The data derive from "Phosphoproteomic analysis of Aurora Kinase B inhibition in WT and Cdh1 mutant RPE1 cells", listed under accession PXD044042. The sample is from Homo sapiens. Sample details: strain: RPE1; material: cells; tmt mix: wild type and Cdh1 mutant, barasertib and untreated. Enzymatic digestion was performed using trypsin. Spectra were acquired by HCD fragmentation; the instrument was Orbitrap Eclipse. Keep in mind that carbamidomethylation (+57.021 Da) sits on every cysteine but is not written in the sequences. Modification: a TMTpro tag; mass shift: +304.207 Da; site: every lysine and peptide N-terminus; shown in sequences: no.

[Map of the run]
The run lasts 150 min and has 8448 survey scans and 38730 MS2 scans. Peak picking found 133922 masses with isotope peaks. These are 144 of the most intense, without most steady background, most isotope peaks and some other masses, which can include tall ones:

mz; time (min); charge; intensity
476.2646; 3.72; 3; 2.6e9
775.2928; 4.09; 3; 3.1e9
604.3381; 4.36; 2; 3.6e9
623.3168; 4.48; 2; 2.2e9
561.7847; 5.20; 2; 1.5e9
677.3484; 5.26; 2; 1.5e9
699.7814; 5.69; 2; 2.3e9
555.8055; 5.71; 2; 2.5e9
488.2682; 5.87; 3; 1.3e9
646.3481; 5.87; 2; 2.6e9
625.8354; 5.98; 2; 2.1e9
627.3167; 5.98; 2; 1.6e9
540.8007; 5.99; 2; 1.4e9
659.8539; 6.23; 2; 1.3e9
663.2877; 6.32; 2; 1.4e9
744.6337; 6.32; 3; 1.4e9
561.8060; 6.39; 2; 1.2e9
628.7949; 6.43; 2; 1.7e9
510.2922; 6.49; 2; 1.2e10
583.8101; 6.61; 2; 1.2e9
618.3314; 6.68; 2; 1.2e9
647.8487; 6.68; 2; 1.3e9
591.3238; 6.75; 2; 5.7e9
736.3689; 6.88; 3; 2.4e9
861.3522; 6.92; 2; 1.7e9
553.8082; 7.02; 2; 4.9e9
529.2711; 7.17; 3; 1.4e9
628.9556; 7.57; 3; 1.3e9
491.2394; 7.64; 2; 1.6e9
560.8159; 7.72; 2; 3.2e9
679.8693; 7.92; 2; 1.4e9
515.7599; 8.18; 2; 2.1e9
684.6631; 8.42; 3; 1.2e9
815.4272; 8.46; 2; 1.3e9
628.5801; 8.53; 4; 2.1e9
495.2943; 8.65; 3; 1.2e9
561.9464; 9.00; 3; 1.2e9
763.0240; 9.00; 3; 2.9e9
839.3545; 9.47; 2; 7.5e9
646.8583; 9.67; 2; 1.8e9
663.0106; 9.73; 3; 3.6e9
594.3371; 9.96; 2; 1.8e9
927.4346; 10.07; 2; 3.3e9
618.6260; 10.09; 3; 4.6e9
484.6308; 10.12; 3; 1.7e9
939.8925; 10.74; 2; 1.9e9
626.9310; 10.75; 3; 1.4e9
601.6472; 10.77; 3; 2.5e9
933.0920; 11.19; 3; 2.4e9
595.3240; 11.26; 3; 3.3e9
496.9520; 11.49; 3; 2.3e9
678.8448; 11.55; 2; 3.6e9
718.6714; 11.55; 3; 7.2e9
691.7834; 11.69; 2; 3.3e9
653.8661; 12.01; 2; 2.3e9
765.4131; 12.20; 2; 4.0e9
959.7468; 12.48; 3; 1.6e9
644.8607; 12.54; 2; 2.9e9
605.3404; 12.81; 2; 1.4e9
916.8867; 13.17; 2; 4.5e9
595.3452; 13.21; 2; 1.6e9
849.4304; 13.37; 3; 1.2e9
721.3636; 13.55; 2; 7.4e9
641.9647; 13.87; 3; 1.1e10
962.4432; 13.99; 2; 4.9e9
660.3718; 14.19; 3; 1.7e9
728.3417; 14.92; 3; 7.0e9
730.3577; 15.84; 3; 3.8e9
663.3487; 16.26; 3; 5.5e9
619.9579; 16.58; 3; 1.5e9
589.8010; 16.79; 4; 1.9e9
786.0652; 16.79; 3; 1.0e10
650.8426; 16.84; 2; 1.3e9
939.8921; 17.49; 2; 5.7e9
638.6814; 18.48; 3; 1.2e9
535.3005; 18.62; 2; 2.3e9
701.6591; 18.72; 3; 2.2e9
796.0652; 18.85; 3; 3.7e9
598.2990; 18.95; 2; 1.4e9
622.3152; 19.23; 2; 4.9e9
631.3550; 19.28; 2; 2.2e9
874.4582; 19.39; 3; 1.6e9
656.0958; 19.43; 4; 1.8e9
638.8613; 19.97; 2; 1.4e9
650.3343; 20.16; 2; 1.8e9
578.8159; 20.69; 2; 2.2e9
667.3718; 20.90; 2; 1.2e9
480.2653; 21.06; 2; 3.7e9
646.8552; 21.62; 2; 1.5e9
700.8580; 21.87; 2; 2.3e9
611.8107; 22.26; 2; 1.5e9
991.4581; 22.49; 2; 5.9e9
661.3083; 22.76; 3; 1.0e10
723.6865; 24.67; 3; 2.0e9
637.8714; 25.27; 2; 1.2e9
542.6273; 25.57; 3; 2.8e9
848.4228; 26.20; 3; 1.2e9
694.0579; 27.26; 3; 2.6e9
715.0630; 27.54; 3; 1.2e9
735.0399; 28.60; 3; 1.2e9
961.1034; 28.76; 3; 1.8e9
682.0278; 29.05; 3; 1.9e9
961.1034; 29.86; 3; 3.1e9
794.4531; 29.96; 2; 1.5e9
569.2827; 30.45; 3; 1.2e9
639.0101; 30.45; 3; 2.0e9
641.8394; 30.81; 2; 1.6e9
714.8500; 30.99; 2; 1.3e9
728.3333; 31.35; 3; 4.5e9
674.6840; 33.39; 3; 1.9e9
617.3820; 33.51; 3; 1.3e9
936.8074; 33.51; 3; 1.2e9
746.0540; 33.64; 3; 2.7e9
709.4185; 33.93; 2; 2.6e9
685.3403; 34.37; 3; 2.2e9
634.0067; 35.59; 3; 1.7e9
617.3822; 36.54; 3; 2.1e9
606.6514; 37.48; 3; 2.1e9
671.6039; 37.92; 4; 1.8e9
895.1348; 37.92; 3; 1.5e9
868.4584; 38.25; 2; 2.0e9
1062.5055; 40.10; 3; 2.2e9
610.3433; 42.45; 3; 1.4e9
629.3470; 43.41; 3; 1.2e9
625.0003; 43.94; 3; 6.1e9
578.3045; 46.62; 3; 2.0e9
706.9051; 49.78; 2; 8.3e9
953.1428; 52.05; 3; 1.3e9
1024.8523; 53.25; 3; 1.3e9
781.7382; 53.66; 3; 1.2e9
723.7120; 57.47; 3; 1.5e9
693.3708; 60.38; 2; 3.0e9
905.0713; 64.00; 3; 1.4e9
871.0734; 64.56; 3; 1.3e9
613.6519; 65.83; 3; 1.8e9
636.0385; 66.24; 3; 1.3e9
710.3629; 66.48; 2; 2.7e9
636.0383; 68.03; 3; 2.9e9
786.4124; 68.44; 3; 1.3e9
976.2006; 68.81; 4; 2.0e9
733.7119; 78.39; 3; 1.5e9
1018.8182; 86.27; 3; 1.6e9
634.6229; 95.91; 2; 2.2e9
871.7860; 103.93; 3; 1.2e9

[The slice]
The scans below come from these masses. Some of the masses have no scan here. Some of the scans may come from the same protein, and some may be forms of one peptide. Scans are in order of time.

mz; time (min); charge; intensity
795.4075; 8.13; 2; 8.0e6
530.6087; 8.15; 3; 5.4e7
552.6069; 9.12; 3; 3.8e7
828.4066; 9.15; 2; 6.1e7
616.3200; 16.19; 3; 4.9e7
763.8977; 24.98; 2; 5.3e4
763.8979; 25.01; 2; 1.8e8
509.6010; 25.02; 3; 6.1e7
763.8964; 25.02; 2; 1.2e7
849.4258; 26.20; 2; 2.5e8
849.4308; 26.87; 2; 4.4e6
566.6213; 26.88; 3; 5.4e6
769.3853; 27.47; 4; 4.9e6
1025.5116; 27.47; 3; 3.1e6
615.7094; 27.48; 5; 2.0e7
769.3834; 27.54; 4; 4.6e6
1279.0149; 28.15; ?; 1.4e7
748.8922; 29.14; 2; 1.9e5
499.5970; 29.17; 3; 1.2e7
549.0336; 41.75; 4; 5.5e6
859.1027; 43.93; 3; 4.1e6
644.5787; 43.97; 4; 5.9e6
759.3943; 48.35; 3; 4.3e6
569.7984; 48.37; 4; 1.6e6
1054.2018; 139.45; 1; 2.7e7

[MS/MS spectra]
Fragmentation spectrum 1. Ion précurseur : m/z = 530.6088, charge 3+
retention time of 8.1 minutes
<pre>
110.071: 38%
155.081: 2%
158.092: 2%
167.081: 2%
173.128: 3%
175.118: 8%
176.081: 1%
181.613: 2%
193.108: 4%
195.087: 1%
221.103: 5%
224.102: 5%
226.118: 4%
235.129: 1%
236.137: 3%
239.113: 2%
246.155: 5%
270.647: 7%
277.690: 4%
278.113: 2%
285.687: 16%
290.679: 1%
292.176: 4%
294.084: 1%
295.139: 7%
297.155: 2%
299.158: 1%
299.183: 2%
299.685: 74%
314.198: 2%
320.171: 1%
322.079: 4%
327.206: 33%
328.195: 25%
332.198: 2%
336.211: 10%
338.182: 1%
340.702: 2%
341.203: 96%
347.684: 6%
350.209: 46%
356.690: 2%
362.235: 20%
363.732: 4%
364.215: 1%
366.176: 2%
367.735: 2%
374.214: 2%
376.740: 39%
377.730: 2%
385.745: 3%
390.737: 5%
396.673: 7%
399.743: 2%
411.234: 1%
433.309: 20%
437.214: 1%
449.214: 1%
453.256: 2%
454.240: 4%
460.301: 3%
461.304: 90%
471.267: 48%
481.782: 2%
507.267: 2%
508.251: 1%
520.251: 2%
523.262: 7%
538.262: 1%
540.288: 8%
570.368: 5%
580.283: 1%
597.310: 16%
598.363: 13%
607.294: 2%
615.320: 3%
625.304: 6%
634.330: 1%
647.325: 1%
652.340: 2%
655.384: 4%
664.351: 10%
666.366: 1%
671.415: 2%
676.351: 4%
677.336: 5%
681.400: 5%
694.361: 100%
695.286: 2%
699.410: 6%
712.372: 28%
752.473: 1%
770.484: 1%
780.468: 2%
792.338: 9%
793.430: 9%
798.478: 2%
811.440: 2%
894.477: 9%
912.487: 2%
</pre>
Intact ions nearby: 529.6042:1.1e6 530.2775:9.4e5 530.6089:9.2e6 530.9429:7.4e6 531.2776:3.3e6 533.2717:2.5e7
ID: GVHTVPGS[Phospho]PQAR
Confidence in the match: 0.99
Protein: Tensin-1 (TNS1, Q9HBL0)
Fragment matches: 175.118 -> y1 +R; 246.155 -> y2 +A; 374.214 -> y3 +Q; 471.267 -> y4 +P; 236.137 -> y4++; 695.286 -> y6 +GS[Phospho]; 792.338 -> y7 +P; 396.673 -> y7++; 362.235 -> b1 +G; 461.304 -> b2 +V; 598.363 -> b3 +H; 299.685 -> b3++; 699.410 -> b4 +T; 350.209 -> b4++; 798.478 -> b5 +V; 399.743 -> b5++; 158.092 -> y1-NH3; 453.256 -> y4-H2O; 454.240 -> y4-NH3; 540.288 -> y5-H3PO4; 270.647 -> y5-H3PO4++; 597.310 -> y6-H3PO4; 299.158 -> y6-H3PO4++; 694.361 -> y7-H3PO4; 347.684 -> y7-H3PO4++; 793.430 -> y8-H3PO4; 894.477 -> y9-H3PO4; 290.679 -> b3-H2O++; 681.400 -> b4-H2O; 341.203 -> b4-H2O++; 780.468 -> b5-H2O; 390.737 -> b5-H2O++; 433.309 -> a2; 570.368 -> a3; 671.415 -> a4; 770.484 -> a5; 155.081 -> int. PG; 221.103 -> int. HT-H2O; 226.118 -> int. PQ; 239.113 -> int. HT; 297.155 -> int. PQA; 320.171 -> int. VHT-H2O; 322.079 -> int. PGS[Phospho]; 338.182 -> int. VHT; 110.071 -> immonium H

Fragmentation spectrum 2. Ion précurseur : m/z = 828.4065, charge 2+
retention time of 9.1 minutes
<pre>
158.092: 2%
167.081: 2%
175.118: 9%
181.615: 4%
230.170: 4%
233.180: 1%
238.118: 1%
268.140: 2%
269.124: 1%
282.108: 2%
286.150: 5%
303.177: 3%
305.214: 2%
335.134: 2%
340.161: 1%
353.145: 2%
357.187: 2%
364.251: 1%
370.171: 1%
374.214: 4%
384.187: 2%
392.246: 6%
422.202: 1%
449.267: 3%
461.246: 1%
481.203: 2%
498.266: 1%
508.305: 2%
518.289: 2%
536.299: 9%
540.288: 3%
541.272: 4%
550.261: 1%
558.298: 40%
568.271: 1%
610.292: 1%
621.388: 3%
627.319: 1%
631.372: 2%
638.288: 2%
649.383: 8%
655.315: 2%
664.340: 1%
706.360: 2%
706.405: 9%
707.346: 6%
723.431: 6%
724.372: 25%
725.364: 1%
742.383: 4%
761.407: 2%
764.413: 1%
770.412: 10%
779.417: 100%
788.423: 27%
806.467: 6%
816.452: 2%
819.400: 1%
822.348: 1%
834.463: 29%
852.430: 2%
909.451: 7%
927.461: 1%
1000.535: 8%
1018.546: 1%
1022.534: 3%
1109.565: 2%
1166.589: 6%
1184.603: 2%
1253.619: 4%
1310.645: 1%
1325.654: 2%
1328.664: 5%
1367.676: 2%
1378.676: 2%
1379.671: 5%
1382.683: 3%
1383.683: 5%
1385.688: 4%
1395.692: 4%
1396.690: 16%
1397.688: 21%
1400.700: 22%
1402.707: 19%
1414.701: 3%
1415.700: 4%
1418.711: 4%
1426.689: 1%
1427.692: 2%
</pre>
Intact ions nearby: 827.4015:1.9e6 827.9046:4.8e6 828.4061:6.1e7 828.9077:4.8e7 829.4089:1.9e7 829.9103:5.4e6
ID: SGSLGQPS[Phospho]PSAQR
Confidence in the match: 0.99
Protein: Tensin-1 (TNS1, Q9HBL0)
Fragment matches: 175.118 -> y1 +R; 303.177 -> y2 +Q; 374.214 -> y3 +A; 461.246 -> y4 +S; 558.298 -> y5 +P; 822.348 -> y7 +PS[Phospho]; 392.246 -> b1 +S; 449.267 -> b2 +G; 536.299 -> b3 +S; 649.383 -> b4 +L; 706.405 -> b5 +G; 834.463 -> b6 +Q; 158.092 -> y1-NH3; 286.150 -> y2-NH3; 357.187 -> y3-NH3; 540.288 -> y5-H2O; 541.272 -> y5-NH3; 627.319 -> y6-H3PO4; 724.372 -> y7-H3PO4; 852.430 -> y8-H3PO4; 909.451 -> y9-H3PO4; 1022.534 -> y10-H3PO4; 1109.565 -> y11-H3PO4; 1166.589 -> y12-H3PO4; 518.289 -> b3-H2O; 631.372 -> b4-H2O; 816.452 -> b6-H2O; 1000.535 -> b8-H3PO4; 364.251 -> a1; 508.305 -> a3; 621.388 -> a4; 806.467 -> a6; 779.417 -> precursor-H3PO4++; 819.400 -> precursor-H2O++; 384.187 -> int. PSAQ; 305.214 -> tag ion

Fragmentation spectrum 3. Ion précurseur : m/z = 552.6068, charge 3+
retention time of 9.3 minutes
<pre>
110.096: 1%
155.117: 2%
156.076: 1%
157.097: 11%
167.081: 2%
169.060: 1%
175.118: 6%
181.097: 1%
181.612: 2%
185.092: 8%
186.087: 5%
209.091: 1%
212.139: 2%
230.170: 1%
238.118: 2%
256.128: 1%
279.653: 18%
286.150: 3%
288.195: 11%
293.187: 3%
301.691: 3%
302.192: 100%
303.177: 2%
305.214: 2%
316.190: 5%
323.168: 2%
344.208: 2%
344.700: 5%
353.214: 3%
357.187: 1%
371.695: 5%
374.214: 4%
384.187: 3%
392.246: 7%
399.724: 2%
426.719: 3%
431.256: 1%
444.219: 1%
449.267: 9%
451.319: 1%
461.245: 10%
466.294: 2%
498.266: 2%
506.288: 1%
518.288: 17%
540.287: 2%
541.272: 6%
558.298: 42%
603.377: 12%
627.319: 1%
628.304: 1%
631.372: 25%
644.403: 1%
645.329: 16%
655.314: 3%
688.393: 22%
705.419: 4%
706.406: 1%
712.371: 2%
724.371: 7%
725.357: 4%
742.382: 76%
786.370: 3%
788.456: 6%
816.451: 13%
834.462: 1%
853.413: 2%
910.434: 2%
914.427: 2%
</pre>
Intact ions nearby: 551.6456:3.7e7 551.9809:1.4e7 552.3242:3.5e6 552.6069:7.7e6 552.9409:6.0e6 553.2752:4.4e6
The same neutral mass as scan 2, at another charge and at about the same time. A modification may sit on another residue here, which would move the fragments between the two sites. Recurring here: that scan's b1, b2, y1, y2, y3, y4 and y5.
ID: SGS[Phospho]LGQPSPSAQR
Confidence in the match: 0.99
Protein: Tensin-1 (TNS1, Q9HBL0)
Fragment matches: 175.118 -> y1 +R; 303.177 -> y2 +Q; 374.214 -> y3 +A; 461.245 -> y4 +S; 558.298 -> y5 +P; 279.653 -> y5++; 645.329 -> y6 +S; 323.168 -> y6++; 742.382 -> y7 +P; 371.695 -> y7++; 392.246 -> b1 +S; 449.267 -> b2 +G; 786.370 -> b5 +S[Phospho]LG; 914.427 -> b6 +Q; 286.150 -> y2-NH3; 357.187 -> y3-NH3; 444.219 -> y4-NH3; 540.287 -> y5-H2O; 541.272 -> y5-NH3; 627.319 -> y6-H2O; 628.304 -> y6-NH3; 724.371 -> y7-H2O; 725.357 -> y7-NH3; 853.413 -> y8-NH3; 426.719 -> y8-H2O++; 910.434 -> y9-NH3; 431.256 -> b2-H2O; 518.288 -> b3-H3PO4; 631.372 -> b4-H3PO4; 688.393 -> b5-H3PO4; 816.451 -> b6-H3PO4; 157.097 -> int. PS-CO; 167.081 -> int. PS-H2O; 185.092 -> int. PS; 186.087 -> int. GQ; 238.118 -> int. PSA-H2O; 256.128 -> int. PSA; 384.187 -> int. PSAQ; 305.214 -> tag ion

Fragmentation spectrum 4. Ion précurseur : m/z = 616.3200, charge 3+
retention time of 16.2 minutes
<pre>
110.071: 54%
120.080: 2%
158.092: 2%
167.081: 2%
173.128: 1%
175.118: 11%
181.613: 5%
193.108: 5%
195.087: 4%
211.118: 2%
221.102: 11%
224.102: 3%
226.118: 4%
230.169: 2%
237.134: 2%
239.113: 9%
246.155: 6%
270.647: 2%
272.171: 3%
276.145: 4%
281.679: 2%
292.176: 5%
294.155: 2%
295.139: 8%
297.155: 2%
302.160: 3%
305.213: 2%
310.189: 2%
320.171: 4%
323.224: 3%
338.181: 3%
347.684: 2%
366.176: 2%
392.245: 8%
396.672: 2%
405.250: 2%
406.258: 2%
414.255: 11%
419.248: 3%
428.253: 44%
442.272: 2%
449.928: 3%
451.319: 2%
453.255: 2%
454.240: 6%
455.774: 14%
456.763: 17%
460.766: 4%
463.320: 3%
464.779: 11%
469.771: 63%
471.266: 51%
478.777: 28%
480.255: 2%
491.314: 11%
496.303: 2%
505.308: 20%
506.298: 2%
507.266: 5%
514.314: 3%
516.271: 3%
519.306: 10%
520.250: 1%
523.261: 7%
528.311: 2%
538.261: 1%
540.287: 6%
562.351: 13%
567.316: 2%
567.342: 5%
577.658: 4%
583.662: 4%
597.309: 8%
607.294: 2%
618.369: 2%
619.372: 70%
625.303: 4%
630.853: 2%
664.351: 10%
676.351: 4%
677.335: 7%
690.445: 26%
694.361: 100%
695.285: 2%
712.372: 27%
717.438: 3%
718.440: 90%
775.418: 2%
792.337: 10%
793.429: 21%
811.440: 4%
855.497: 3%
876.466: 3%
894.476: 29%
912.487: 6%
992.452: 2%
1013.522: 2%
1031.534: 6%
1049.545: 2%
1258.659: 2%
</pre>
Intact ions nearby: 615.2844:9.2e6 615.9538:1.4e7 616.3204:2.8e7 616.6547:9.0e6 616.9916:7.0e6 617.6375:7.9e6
Relative to scan 1, this peptide measures about 257.13 Da heavier. The peaks in common include that scan's y1, y2, y4, y6, y7 and y7++. Moved by the same mass, divided by the ion's charge: scan 1's b1 to 619.372 (b4 here), b2 to 718.440 (b5 here), b3 to 855.497 (b6 here), b3++ to 428.253 (b6++ here), b4++ to 478.777 (b7++ here).
ID: SVAGVHTVPGS[Phospho]PQAR
Confidence in the match: 0.99
Protein: Tensin-1 (TNS1, Q9HBL0)
Fragment matches: 175.118 -> y1 +R; 246.155 -> y2 +A; 471.266 -> y4 +PQ; 695.285 -> y6 +GS[Phospho]; 792.337 -> y7 +P; 396.672 -> y7++; 992.452 -> y9 +TV; 392.245 -> b1 +S; 491.314 -> b2 +V; 562.351 -> b3 +A; 619.372 -> b4 +G; 718.440 -> b5 +V; 855.497 -> b6 +H; 428.253 -> b6++; 478.777 -> b7++ +T; 528.311 -> b8++ +V; 158.092 -> y1-NH3; 453.255 -> y4-H2O; 454.240 -> y4-NH3; 540.287 -> y5-H3PO4; 270.647 -> y5-H3PO4++; 597.309 -> y6-H3PO4; 694.361 -> y7-H3PO4; 347.684 -> y7-H3PO4++; 793.429 -> y8-H3PO4; 894.476 -> y9-H3PO4; 1031.534 -> y10-H3PO4; 516.271 -> y10-H3PO4++; 1258.659 -> y13-H3PO4; 419.248 -> b6-H2O++; 469.771 -> b7-H2O++; 519.306 -> b8-H2O++; 463.320 -> a2; 690.445 -> a5; 583.662 -> precursor-H3PO4+++; 211.118 -> int. HT-CO; 221.102 -> int. HT-H2O; 226.118 -> int. PQ; 237.134 -> int. VH; 239.113 -> int. HT; 294.155 -> int. GVH; 297.155 -> int. PQA; 320.171 -> int. VHT-H2O; 338.181 -> int. VHT; 110.071 -> immonium H; 305.213 -> tag ion

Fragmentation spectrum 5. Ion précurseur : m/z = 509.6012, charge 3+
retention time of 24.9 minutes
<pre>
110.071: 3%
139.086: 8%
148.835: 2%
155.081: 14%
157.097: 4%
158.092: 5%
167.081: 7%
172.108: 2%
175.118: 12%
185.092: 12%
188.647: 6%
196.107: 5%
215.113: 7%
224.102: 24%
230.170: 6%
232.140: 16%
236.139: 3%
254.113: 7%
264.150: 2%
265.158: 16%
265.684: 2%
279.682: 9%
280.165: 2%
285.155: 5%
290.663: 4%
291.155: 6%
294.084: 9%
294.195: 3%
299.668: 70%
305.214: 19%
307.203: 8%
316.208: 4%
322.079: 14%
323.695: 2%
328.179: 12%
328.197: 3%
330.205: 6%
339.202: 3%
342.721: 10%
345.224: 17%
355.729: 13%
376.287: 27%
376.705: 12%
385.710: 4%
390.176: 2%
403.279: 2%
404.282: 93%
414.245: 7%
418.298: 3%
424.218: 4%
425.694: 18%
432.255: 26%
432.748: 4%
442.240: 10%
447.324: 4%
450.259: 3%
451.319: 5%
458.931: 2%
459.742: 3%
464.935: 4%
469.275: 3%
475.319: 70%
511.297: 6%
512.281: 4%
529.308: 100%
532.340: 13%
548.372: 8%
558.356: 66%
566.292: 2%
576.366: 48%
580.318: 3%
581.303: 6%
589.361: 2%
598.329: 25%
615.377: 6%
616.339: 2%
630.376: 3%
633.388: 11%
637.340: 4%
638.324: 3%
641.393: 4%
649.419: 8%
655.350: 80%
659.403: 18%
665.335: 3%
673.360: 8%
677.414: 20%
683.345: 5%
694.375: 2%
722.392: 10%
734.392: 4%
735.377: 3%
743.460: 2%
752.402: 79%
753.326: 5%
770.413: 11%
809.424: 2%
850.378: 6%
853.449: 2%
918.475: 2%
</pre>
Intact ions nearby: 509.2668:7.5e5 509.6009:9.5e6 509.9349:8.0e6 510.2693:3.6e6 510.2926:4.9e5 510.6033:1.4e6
ID: VATTPGS[Phospho]PSLGR
Confidence in the match: 0.99
Protein: Tensin-1 (TNS1, Q9HBL0)
Fragment matches: 175.118 -> y1 +R; 232.140 -> y2 +G; 345.224 -> y3 +L; 432.255 -> y4 +S; 529.308 -> y5 +P; 265.158 -> y5++; 753.326 -> y7 +GS[Phospho]; 850.378 -> y8 +P; 425.694 -> y8++; 404.282 -> b1 +V; 475.319 -> b2 +A; 576.366 -> b3 +T; 677.414 -> b4 +T; 158.092 -> y1-NH3; 215.113 -> y2-NH3; 328.197 -> y3-NH3; 414.245 -> y4-H2O; 511.297 -> y5-H2O; 512.281 -> y5-NH3; 598.329 -> y6-H3PO4; 299.668 -> y6-H3PO4++; 655.350 -> y7-H3PO4; 328.179 -> y7-H3PO4++; 752.402 -> y8-H3PO4; 376.705 -> y8-H3PO4++; 853.449 -> y9-H3PO4; 558.356 -> b3-H2O; 659.403 -> b4-H2O; 376.287 -> a1; 447.324 -> a2; 548.372 -> a3; 649.419 -> a4; 155.081 -> int. PG; 157.097 -> int. PS-CO; 167.081 -> int. PS-H2O; 185.092 -> int. PS; 322.079 -> int. PGS[Phospho]; 305.214 -> tag ion

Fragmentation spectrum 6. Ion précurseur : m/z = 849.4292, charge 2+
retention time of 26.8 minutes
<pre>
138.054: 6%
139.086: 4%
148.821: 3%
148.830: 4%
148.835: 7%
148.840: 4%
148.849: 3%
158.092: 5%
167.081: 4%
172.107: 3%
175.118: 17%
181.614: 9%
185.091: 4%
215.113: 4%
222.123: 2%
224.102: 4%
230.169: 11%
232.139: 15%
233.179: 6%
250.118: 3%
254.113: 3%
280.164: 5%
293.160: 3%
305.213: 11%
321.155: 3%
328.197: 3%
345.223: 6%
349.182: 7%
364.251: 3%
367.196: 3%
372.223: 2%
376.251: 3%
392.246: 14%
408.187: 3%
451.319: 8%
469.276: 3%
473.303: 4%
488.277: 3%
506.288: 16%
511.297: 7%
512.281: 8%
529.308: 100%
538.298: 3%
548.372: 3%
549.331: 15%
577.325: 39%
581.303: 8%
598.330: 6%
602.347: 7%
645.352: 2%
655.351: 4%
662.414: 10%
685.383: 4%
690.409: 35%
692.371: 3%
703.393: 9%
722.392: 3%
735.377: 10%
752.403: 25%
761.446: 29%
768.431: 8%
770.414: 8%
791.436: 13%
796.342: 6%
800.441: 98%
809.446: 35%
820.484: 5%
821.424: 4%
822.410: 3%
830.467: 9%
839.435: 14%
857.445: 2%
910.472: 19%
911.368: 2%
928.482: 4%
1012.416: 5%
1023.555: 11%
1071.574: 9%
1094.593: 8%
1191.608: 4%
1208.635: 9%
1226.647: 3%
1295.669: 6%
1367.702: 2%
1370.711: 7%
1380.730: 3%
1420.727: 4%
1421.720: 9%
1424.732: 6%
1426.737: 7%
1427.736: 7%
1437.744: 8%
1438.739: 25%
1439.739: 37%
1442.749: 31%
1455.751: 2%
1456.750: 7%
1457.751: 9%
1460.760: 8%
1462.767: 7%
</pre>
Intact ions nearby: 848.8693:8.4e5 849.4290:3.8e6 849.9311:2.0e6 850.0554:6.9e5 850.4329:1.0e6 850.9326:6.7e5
ID: SNAIASPGS[Phospho]PSLGR
Confidence in the match: 0.95
Protein: Tensin-1 (TNS1, Q9HBL0)
Fragment matches: 175.118 -> y1 +R; 232.139 -> y2 +G; 345.223 -> y3 +L; 529.308 -> y5 +PS; 392.246 -> b1 +S; 506.288 -> b2 +N; 577.325 -> b3 +A; 690.409 -> b4 +I; 761.446 -> b5 +A; 158.092 -> y1-NH3; 215.113 -> y2-NH3; 328.197 -> y3-NH3; 511.297 -> y5-H2O; 512.281 -> y5-NH3; 598.330 -> y6-H3PO4; 655.351 -> y7-H3PO4; 752.403 -> y8-H3PO4; 839.435 -> y9-H3PO4; 910.472 -> y10-H3PO4; 1023.555 -> y11-H3PO4; 1094.593 -> y12-H3PO4; 1208.635 -> y13-H3PO4; 488.277 -> b2-H2O; 830.467 -> b6-H2O; 1071.574 -> b9-H3PO4; 364.251 -> a1; 549.331 -> a3; 662.414 -> a4; 800.441 -> precursor-H3PO4++; 167.081 -> int. SP-H2O; 185.091 -> int. SP; 305.213 -> tag ion

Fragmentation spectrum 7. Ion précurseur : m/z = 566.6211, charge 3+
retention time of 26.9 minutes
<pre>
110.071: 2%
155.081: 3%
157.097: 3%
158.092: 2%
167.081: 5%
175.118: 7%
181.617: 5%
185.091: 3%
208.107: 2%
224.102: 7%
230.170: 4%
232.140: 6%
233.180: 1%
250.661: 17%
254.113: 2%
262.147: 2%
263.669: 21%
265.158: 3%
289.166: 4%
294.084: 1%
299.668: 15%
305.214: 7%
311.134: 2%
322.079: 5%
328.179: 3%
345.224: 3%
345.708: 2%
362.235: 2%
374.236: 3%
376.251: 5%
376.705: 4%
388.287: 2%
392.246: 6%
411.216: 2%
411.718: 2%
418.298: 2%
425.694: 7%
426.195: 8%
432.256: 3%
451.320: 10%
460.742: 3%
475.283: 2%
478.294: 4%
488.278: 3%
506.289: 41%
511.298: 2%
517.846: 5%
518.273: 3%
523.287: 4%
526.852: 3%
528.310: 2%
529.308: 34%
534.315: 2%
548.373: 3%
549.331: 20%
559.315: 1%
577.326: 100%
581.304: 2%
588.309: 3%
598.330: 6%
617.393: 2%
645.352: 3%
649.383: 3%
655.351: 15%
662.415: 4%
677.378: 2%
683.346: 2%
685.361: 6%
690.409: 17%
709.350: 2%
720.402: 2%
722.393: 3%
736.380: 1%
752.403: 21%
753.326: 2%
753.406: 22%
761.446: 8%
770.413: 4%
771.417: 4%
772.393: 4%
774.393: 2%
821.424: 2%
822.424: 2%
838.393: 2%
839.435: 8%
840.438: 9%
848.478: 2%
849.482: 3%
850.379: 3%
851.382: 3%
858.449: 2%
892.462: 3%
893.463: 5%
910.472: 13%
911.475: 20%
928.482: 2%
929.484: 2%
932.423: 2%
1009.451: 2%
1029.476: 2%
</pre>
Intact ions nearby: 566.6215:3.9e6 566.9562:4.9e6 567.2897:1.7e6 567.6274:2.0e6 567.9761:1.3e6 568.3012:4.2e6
Same neutral mass as scan 6, in a different charge state and at about the same time. The peaks in common include that scan's b2, b3, b4, b5, y1, y2, y3 and y5.
ID: SNAIASPGS[Phospho]PSLGR
Confidence in the match: 0.99
Protein: Tensin-1 (TNS1, Q9HBL0)
Fragment matches: 175.118 -> y1 +R; 232.140 -> y2 +G; 345.224 -> y3 +L; 432.256 -> y4 +S; 529.308 -> y5 +P; 265.158 -> y5++; 753.326 -> y7 +GS[Phospho]; 850.379 -> y8 +P; 425.694 -> y8++; 392.246 -> b1 +S; 506.289 -> b2 +N; 577.326 -> b3 +A; 690.409 -> b4 +I; 761.446 -> b5 +A; 848.478 -> b6 +S; 158.092 -> y1-NH3; 511.298 -> y5-H2O; 598.330 -> y6-H3PO4; 299.668 -> y6-H3PO4++; 655.351 -> y7-H3PO4; 328.179 -> y7-H3PO4++; 752.403 -> y8-H3PO4; 376.705 -> y8-H3PO4++; 839.435 -> y9-H3PO4; 910.472 -> y10-H3PO4; 488.278 -> b2-H2O; 559.315 -> b3-H2O; 478.294 -> a2; 549.331 -> a3; 662.415 -> a4; 155.081 -> int. PG; 157.097 -> int. SP-CO; 167.081 -> int. SP-H2O; 185.091 -> int. SP; 322.079 -> int. PGS[Phospho]; 305.214 -> tag ion; 426.195 -> y8++ M+1

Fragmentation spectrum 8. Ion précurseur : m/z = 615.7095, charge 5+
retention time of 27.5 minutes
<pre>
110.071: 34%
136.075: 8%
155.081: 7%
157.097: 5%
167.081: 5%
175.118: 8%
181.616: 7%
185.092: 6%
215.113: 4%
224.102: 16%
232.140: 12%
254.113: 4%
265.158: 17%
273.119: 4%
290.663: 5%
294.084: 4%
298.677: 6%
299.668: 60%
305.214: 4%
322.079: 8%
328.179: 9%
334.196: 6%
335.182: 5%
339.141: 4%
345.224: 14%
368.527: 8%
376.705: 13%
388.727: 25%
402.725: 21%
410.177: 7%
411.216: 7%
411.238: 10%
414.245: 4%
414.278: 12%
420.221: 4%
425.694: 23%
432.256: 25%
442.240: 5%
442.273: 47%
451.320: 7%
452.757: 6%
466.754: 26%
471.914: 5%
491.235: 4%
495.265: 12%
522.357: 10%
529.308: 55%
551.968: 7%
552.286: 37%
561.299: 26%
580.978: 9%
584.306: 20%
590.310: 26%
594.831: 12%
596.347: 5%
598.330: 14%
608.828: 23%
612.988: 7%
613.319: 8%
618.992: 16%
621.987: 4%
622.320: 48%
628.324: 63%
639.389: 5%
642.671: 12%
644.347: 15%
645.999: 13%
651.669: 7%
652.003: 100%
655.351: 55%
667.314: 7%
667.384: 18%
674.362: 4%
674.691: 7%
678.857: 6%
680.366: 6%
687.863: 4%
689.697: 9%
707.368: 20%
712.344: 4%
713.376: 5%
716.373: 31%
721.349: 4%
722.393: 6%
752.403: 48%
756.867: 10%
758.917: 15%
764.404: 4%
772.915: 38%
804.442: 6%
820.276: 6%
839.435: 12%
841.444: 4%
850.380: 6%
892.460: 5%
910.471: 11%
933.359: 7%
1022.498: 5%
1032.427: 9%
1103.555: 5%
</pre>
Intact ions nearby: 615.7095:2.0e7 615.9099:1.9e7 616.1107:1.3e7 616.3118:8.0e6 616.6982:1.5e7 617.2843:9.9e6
Against scan 6, the neutral mass is about 1376.67 Da heavier. Recurring here: that scan's y1, y2, y3 and y5.
ID: HPGAHQGNLASGLHSNAIASPGS[Phospho]PSLGR
Confidence in the match: 0.99
Protein: Tensin-1 (TNS1, Q9HBL0)
Fragment matches: 175.118 -> y1 +R; 232.140 -> y2 +G; 345.224 -> y3 +L; 432.256 -> y4 +S; 529.308 -> y5 +P; 265.158 -> y5++; 850.380 -> y8 +PGS[Phospho]; 425.694 -> y8++; 442.273 -> b1 +H; 596.347 -> b3 +PG; 298.677 -> b3++; 667.384 -> b4 +A; 334.196 -> b4++; 804.442 -> b5 +H; 402.725 -> b5++; 466.754 -> b6++ +Q; 495.265 -> b7++ +G; 1103.555 -> b8 +N; 552.286 -> b8++; 368.527 -> b8+++; 608.828 -> b9++ +L; 644.347 -> b10++ +A; 687.863 -> b11++ +S; 716.373 -> b12++ +G; 772.915 -> b13++ +L; 841.444 -> b14++ +H; 561.299 -> b14+++; 590.310 -> b15+++ +S; 628.324 -> b16+++ +N; 652.003 -> b17+++ +A; 689.697 -> b18+++ +I; 713.376 -> b19+++ +A; 215.113 -> y2-NH3; 414.245 -> y4-H2O; 598.330 -> y6-H3PO4; 299.668 -> y6-H3PO4++; 655.351 -> y7-H3PO4; 328.179 -> y7-H3PO4++; 752.403 -> y8-H3PO4; 376.705 -> y8-H3PO4++; 839.435 -> y9-H3PO4; 420.221 -> y9-H3PO4++; 910.471 -> y10-H3PO4; 678.857 -> b11-H2O++; 707.368 -> b12-H2O++; 764.404 -> b13-NH3++; 414.278 -> a1; 639.389 -> a4; 155.081 -> int. PG; 157.097 -> int. SP-CO; 167.081 -> int. SP-H2O; 185.092 -> int. SP; 273.119 -> int. SNA; 322.079 -> int. PGS[Phospho]; 339.141 -> int. HSN; 410.177 -> int. HSNA; 491.235 -> int. PGAHQ; 110.071 -> immonium H; 305.214 -> tag ion

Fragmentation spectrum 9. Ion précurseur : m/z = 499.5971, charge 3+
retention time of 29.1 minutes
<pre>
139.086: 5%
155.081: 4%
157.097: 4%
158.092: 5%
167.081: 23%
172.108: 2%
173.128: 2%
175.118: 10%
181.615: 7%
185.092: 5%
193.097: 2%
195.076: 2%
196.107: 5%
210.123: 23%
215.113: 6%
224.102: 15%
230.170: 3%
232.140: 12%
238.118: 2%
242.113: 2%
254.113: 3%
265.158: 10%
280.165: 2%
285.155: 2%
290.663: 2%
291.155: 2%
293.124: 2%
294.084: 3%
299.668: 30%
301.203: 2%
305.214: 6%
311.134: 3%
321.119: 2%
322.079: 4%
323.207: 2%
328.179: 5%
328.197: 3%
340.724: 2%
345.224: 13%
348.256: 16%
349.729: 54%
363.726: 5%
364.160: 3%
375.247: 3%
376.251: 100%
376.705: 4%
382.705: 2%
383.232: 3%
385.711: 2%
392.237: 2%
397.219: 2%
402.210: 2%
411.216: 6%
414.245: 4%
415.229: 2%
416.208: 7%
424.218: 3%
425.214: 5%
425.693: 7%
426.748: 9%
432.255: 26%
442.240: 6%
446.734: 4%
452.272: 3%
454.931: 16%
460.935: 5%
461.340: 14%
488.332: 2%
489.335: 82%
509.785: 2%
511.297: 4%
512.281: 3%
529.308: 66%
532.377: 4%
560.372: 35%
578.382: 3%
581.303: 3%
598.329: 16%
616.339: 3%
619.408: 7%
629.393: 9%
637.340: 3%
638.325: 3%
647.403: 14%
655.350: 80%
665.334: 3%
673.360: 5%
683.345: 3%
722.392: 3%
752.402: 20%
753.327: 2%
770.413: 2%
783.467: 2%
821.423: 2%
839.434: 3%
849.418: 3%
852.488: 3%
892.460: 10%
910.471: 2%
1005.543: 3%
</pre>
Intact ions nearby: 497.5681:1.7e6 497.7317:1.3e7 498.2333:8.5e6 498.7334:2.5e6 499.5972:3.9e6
Against scan 7, the neutral mass is about 201.07 Da lighter. The peaks in common include scan 7's y1, y2, y3, y4, y5, y5++, y7 and y8++. Moved by the same mass: that scan's b3 to 376.251 (b1 here), b4 to 489.335 (b2 here), b5 to 560.372 (b3 here), b6 to 647.403 (b4 here).
ID: AIASPGS[Phospho]PSLGR
Confidence in the match: 0.95
Protein: Tensin-1 (TNS1, Q9HBL0)
Fragment matches: 175.118 -> y1 +R; 232.140 -> y2 +G; 345.224 -> y3 +L; 432.255 -> y4 +S; 529.308 -> y5 +P; 265.158 -> y5++; 753.327 -> y7 +GS[Phospho]; 425.693 -> y8++ +P; 376.251 -> b1 +A; 489.335 -> b2 +I; 560.372 -> b3 +A; 647.403 -> b4 +S; 158.092 -> y1-NH3; 215.113 -> y2-NH3; 328.197 -> y3-NH3; 414.245 -> y4-H2O; 415.229 -> y4-NH3; 511.297 -> y5-H2O; 512.281 -> y5-NH3; 598.329 -> y6-H3PO4; 299.668 -> y6-H3PO4++; 655.350 -> y7-H3PO4; 328.179 -> y7-H3PO4++; 752.402 -> y8-H3PO4; 376.705 -> y8-H3PO4++; 839.434 -> y9-H3PO4; 910.471 -> y10-H3PO4; 629.393 -> b4-H2O; 783.467 -> b6-H2O; 348.256 -> a1; 461.340 -> a2; 532.377 -> a3; 619.408 -> a4; 155.081 -> int. PG; 157.097 -> int. SP-CO; 167.081 -> int. SP-H2O; 185.092 -> int. SP; 224.102 -> int. SPG-H2O; 242.113 -> int. SPG; 322.079 -> int. PGS[Phospho]; 305.214 -> tag ion

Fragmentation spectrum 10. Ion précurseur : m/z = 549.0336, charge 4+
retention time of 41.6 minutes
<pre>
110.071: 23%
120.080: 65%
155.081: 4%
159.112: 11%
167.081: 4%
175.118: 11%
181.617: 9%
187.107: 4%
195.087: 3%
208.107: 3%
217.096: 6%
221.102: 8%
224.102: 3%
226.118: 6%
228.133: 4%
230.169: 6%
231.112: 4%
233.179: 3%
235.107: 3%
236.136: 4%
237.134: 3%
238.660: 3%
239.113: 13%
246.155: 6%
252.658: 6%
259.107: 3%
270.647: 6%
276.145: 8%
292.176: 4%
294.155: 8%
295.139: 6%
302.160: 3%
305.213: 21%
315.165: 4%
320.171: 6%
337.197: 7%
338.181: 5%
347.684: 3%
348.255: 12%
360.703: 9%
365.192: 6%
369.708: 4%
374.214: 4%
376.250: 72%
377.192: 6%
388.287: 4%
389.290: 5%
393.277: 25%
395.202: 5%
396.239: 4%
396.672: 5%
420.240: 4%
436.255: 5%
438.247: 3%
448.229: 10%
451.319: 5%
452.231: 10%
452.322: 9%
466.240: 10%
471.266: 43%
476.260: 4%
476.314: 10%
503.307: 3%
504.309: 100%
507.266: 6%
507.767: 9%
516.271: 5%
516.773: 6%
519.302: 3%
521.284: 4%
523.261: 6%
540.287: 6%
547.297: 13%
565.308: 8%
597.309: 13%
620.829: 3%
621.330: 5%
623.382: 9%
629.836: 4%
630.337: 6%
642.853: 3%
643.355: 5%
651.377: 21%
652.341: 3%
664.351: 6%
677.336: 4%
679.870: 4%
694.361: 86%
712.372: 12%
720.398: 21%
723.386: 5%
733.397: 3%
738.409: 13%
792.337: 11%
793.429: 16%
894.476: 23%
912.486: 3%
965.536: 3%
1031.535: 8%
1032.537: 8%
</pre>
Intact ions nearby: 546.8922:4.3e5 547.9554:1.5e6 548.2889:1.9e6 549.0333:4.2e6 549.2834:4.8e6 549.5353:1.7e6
Relative to scan 4, this peptide measures about 346.17 Da heavier. The peaks in common include scan 4's y1, y2, y4, y7 and y7++. Shifted by that mass: that scan's b1 to 738.409 (b4 here), b4 to 965.536 (b7 here).
ID: AQFSVAGVHTVPGS[Phospho]PQAR
Confidence in the match: 0.99
Protein: Tensin-1 (TNS1, Q9HBL0)
Fragment matches: 175.118 -> y1 +R; 246.155 -> y2 +A; 374.214 -> y3 +Q; 471.266 -> y4 +P; 236.136 -> y4++; 792.337 -> y7 +PGS[Phospho]; 396.672 -> y7++; 376.250 -> b1 +A; 504.309 -> b2 +Q; 651.377 -> b3 +F; 738.409 -> b4 +S; 965.536 -> b7 +VAG; 540.287 -> y5-H3PO4; 270.647 -> y5-H3PO4++; 597.309 -> y6-H3PO4; 694.361 -> y7-H3PO4; 347.684 -> y7-H3PO4++; 793.429 -> y8-H3PO4; 894.476 -> y9-H3PO4; 1031.535 -> y10-H3PO4; 516.271 -> y10-H3PO4++; 629.836 -> y13-H3PO4++; 720.398 -> b4-H2O; 642.853 -> b10-H2O++; 348.255 -> a1; 476.314 -> a2; 623.382 -> a3; 155.081 -> int. PG; 159.112 -> int. SV-CO; 187.107 -> int. SV; 217.096 -> int. FS-H2O; 221.102 -> int. HT-H2O; 226.118 -> int. PQ; 228.133 -> int. VAG; 235.107 -> int. FS; 237.134 -> int. VH; 239.113 -> int. HT; 294.155 -> int. GVH; 315.165 -> int. SVAG; 320.171 -> int. VHT-H2O; 338.181 -> int. VHT; 365.192 -> int. AGVH; 395.202 -> int. GVHT; 110.071 -> immonium H; 120.080 -> immonium F; 305.213 -> tag ion; 516.773 -> y10-H3PO4++ M+1; 630.337 -> y13-H3PO4++ M+1; 643.355 -> b10-H2O++ M+1; 1032.537 -> y10-H3PO4 M+1

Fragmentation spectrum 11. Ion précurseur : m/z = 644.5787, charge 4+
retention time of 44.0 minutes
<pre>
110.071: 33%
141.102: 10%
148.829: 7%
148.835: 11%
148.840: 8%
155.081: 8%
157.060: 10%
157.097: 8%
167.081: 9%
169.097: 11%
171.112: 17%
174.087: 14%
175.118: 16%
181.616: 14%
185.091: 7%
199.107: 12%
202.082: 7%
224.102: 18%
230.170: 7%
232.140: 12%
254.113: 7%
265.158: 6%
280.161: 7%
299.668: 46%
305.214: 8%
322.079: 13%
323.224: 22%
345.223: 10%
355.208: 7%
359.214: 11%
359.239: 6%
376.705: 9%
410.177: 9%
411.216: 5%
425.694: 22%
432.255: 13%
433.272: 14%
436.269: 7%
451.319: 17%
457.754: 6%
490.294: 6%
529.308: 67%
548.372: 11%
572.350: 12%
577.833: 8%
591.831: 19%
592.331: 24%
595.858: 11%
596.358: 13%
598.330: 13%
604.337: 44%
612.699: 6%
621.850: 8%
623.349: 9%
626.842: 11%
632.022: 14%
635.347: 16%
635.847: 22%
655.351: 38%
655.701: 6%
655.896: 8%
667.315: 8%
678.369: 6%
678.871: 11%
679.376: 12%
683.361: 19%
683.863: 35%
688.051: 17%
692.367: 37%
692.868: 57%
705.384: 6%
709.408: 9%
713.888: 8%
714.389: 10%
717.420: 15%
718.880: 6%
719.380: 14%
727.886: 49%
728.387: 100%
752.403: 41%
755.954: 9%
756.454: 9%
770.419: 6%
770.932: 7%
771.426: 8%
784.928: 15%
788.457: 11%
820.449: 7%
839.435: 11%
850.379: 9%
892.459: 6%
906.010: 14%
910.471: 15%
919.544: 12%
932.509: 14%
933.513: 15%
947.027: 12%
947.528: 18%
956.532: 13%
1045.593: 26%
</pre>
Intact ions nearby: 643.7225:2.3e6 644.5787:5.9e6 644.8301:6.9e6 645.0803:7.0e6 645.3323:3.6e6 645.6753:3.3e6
Against scan 8, the neutral mass is about 499.23 Da lighter. The peaks in common include scan 8's y1, y2, y3, y4, y5, y5++, y8 and y8++. Moved by the same mass, divided by the ion's charge: that scan's b8 to 604.337 (b3 here), b14++ to 591.831 (b9++ here).
ID: QGNLASGLHSNAIASPGS[Phospho]PSLGR
Confidence in the match: 0.99
Protein: Tensin-1 (TNS1, Q9HBL0)
Fragment matches: 175.118 -> y1 +R; 232.140 -> y2 +G; 345.223 -> y3 +L; 432.255 -> y4 +S; 529.308 -> y5 +P; 265.158 -> y5++; 850.379 -> y8 +PGS[Phospho]; 425.694 -> y8++; 433.272 -> b1 +Q; 490.294 -> b2 +G; 604.337 -> b3 +N; 717.420 -> b4 +L; 788.457 -> b5 +A; 932.509 -> b7 +SG; 1045.593 -> b8 +L; 591.831 -> b9++ +H; 635.347 -> b10++ +S; 692.367 -> b11++ +N; 727.886 -> b12++ +A; 598.330 -> y6-H3PO4; 299.668 -> y6-H3PO4++; 655.351 -> y7-H3PO4; 752.403 -> y8-H3PO4; 376.705 -> y8-H3PO4++; 839.435 -> y9-H3PO4; 910.471 -> y10-H3PO4; 771.426 -> b5-NH3; 683.361 -> b11-H2O++; 718.880 -> b12-H2O++; 155.081 -> int. PG; 157.097 -> int. SP-CO; 167.081 -> int. SP-H2O; 171.112 -> int. GL; 174.087 -> int. SN-CO; 185.091 -> int. SP; 202.082 -> int. SN; 322.079 -> int. PGS[Phospho]; 410.177 -> int. HSNA; 110.071 -> immonium H; 305.214 -> tag ion; 592.331 -> b9++ M+1; 635.847 -> b10++ M+1; 692.868 -> b11++ M+1; 933.513 -> b7 M+1

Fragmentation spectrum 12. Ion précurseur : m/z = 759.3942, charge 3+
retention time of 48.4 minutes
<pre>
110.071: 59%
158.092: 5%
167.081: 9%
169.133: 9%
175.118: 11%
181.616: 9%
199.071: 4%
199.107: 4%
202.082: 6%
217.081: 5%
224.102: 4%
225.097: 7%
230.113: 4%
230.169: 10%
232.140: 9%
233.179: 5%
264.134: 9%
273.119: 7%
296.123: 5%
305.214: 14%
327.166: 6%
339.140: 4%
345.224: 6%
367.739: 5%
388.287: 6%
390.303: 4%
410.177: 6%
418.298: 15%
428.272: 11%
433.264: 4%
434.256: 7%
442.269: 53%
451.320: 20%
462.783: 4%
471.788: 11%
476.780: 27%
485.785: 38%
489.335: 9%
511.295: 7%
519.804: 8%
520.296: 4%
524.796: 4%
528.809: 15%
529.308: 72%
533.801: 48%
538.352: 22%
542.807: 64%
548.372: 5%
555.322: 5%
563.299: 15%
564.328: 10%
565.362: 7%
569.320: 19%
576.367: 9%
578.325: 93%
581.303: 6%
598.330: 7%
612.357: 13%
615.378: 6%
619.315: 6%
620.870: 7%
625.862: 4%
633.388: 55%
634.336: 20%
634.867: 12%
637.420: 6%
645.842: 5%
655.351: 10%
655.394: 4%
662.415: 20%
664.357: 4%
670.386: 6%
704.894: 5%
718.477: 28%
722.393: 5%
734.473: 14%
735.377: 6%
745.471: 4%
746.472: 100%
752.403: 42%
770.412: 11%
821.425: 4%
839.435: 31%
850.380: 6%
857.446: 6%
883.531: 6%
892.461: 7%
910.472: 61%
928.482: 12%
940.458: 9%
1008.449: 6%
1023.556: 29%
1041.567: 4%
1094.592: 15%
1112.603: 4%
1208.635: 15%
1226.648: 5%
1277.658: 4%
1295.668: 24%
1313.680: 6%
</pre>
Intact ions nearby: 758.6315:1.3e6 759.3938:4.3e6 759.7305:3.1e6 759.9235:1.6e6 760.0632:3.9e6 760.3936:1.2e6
Compared with scan 11, the neutral mass is about 299.12 Da lighter. Shared peaks include that scan's y1, y2, y3, y5 and y8. Moved by the same mass, divided by the ion's charge: scan 11's b4 to 418.298 (b1 here), b5 to 489.335 (b2 here), b7 to 633.388 (b4 here), b8 to 746.472 (b5 here), b9++ to 442.269 (b6++ here).
ID: LASGLHSNAIASPGS[Phospho]PSLGR
Confidence in the match: 0.98
Protein: Tensin-1 (TNS1, Q9HBL0)
Fragment matches: 175.118 -> y1 +R; 232.140 -> y2 +G; 345.224 -> y3 +L; 529.308 -> y5 +PS; 850.380 -> y8 +PGS[Phospho]; 1008.449 -> y10 +AS; 418.298 -> b1 +L; 489.335 -> b2 +A; 576.367 -> b3 +S; 633.388 -> b4 +G; 746.472 -> b5 +L; 883.531 -> b6 +H; 442.269 -> b6++; 485.785 -> b7++ +S; 542.807 -> b8++ +N; 578.325 -> b9++ +A; 634.867 -> b10++ +I; 670.386 -> b11++ +A; 158.092 -> y1-NH3; 511.295 -> y5-H2O; 598.330 -> y6-H3PO4; 655.351 -> y7-H3PO4; 752.403 -> y8-H3PO4; 839.435 -> y9-H3PO4; 910.472 -> y10-H3PO4; 1023.556 -> y11-H3PO4; 1094.592 -> y12-H3PO4; 1208.635 -> y13-H3PO4; 1295.668 -> y14-H3PO4; 615.378 -> b4-H2O; 433.264 -> b6-H2O++; 476.780 -> b7-H2O++; 533.801 -> b8-H2O++; 569.320 -> b9-H2O++; 625.862 -> b10-H2O++; 704.894 -> b12-H2O++; 390.303 -> a1; 548.372 -> a3; 718.477 -> a5; 202.082 -> int. SN; 225.097 -> int. HS; 273.119 -> int. SNA; 339.140 -> int. HSN; 410.177 -> int. HSNA; 110.071 -> immonium H; 305.214 -> tag ion

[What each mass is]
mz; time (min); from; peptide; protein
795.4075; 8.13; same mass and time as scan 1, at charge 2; GVHTVPGS[Phospho]PQAR; TNS1
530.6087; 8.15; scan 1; GVHTVPGS[Phospho]PQAR; TNS1
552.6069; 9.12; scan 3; SGS[Phospho]LGQPSPSAQR; TNS1
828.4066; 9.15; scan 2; SGSLGQPS[Phospho]PSAQR; TNS1
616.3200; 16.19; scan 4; SVAGVHTVPGS[Phospho]PQAR; TNS1
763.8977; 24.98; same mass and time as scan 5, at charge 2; VATTPGS[Phospho]PSLGR; TNS1
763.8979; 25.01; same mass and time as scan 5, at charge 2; VATTPGS[Phospho]PSLGR; TNS1
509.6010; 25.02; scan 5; VATTPGS[Phospho]PSLGR; TNS1
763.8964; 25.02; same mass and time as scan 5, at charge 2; VATTPGS[Phospho]PSLGR; TNS1
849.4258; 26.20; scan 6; SNAIASPGS[Phospho]PSLGR; TNS1
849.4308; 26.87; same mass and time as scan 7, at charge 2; SNAIASPGS[Phospho]PSLGR; TNS1
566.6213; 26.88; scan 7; SNAIASPGS[Phospho]PSLGR; TNS1
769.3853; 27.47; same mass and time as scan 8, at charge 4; HPGAHQGNLASGLHSNAIASPGS[Phospho]PSLGR; TNS1
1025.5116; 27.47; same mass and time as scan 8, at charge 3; HPGAHQGNLASGLHSNAIASPGS[Phospho]PSLGR; TNS1
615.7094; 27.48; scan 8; HPGAHQGNLASGLHSNAIASPGS[Phospho]PSLGR; TNS1
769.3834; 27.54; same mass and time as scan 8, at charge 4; HPGAHQGNLASGLHSNAIASPGS[Phospho]PSLGR; TNS1
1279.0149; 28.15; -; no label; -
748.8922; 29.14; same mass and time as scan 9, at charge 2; AIASPGS[Phospho]PSLGR; TNS1
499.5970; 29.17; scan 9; AIASPGS[Phospho]PSLGR; TNS1
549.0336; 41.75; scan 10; AQFSVAGVHTVPGS[Phospho]PQAR; TNS1
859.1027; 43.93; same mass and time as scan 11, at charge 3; QGNLASGLHSNAIASPGS[Phospho]PSLGR; TNS1
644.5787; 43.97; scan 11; QGNLASGLHSNAIASPGS[Phospho]PSLGR; TNS1
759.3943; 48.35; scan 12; LASGLHSNAIASPGS[Phospho]PSLGR; TNS1
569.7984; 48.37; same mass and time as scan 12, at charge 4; LASGLHSNAIASPGS[Phospho]PSLGR; TNS1
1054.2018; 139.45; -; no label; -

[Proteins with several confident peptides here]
- Scans 1, 2, 3, 4, 5, 6, 7, 8, 9, 10, 11 and 12: 10 peptides of Tensin-1 (TNS1, Q9HBL0). These scans cover residues 1221-1233, 1268-1285 and 1367-1406 of its 1839 residues.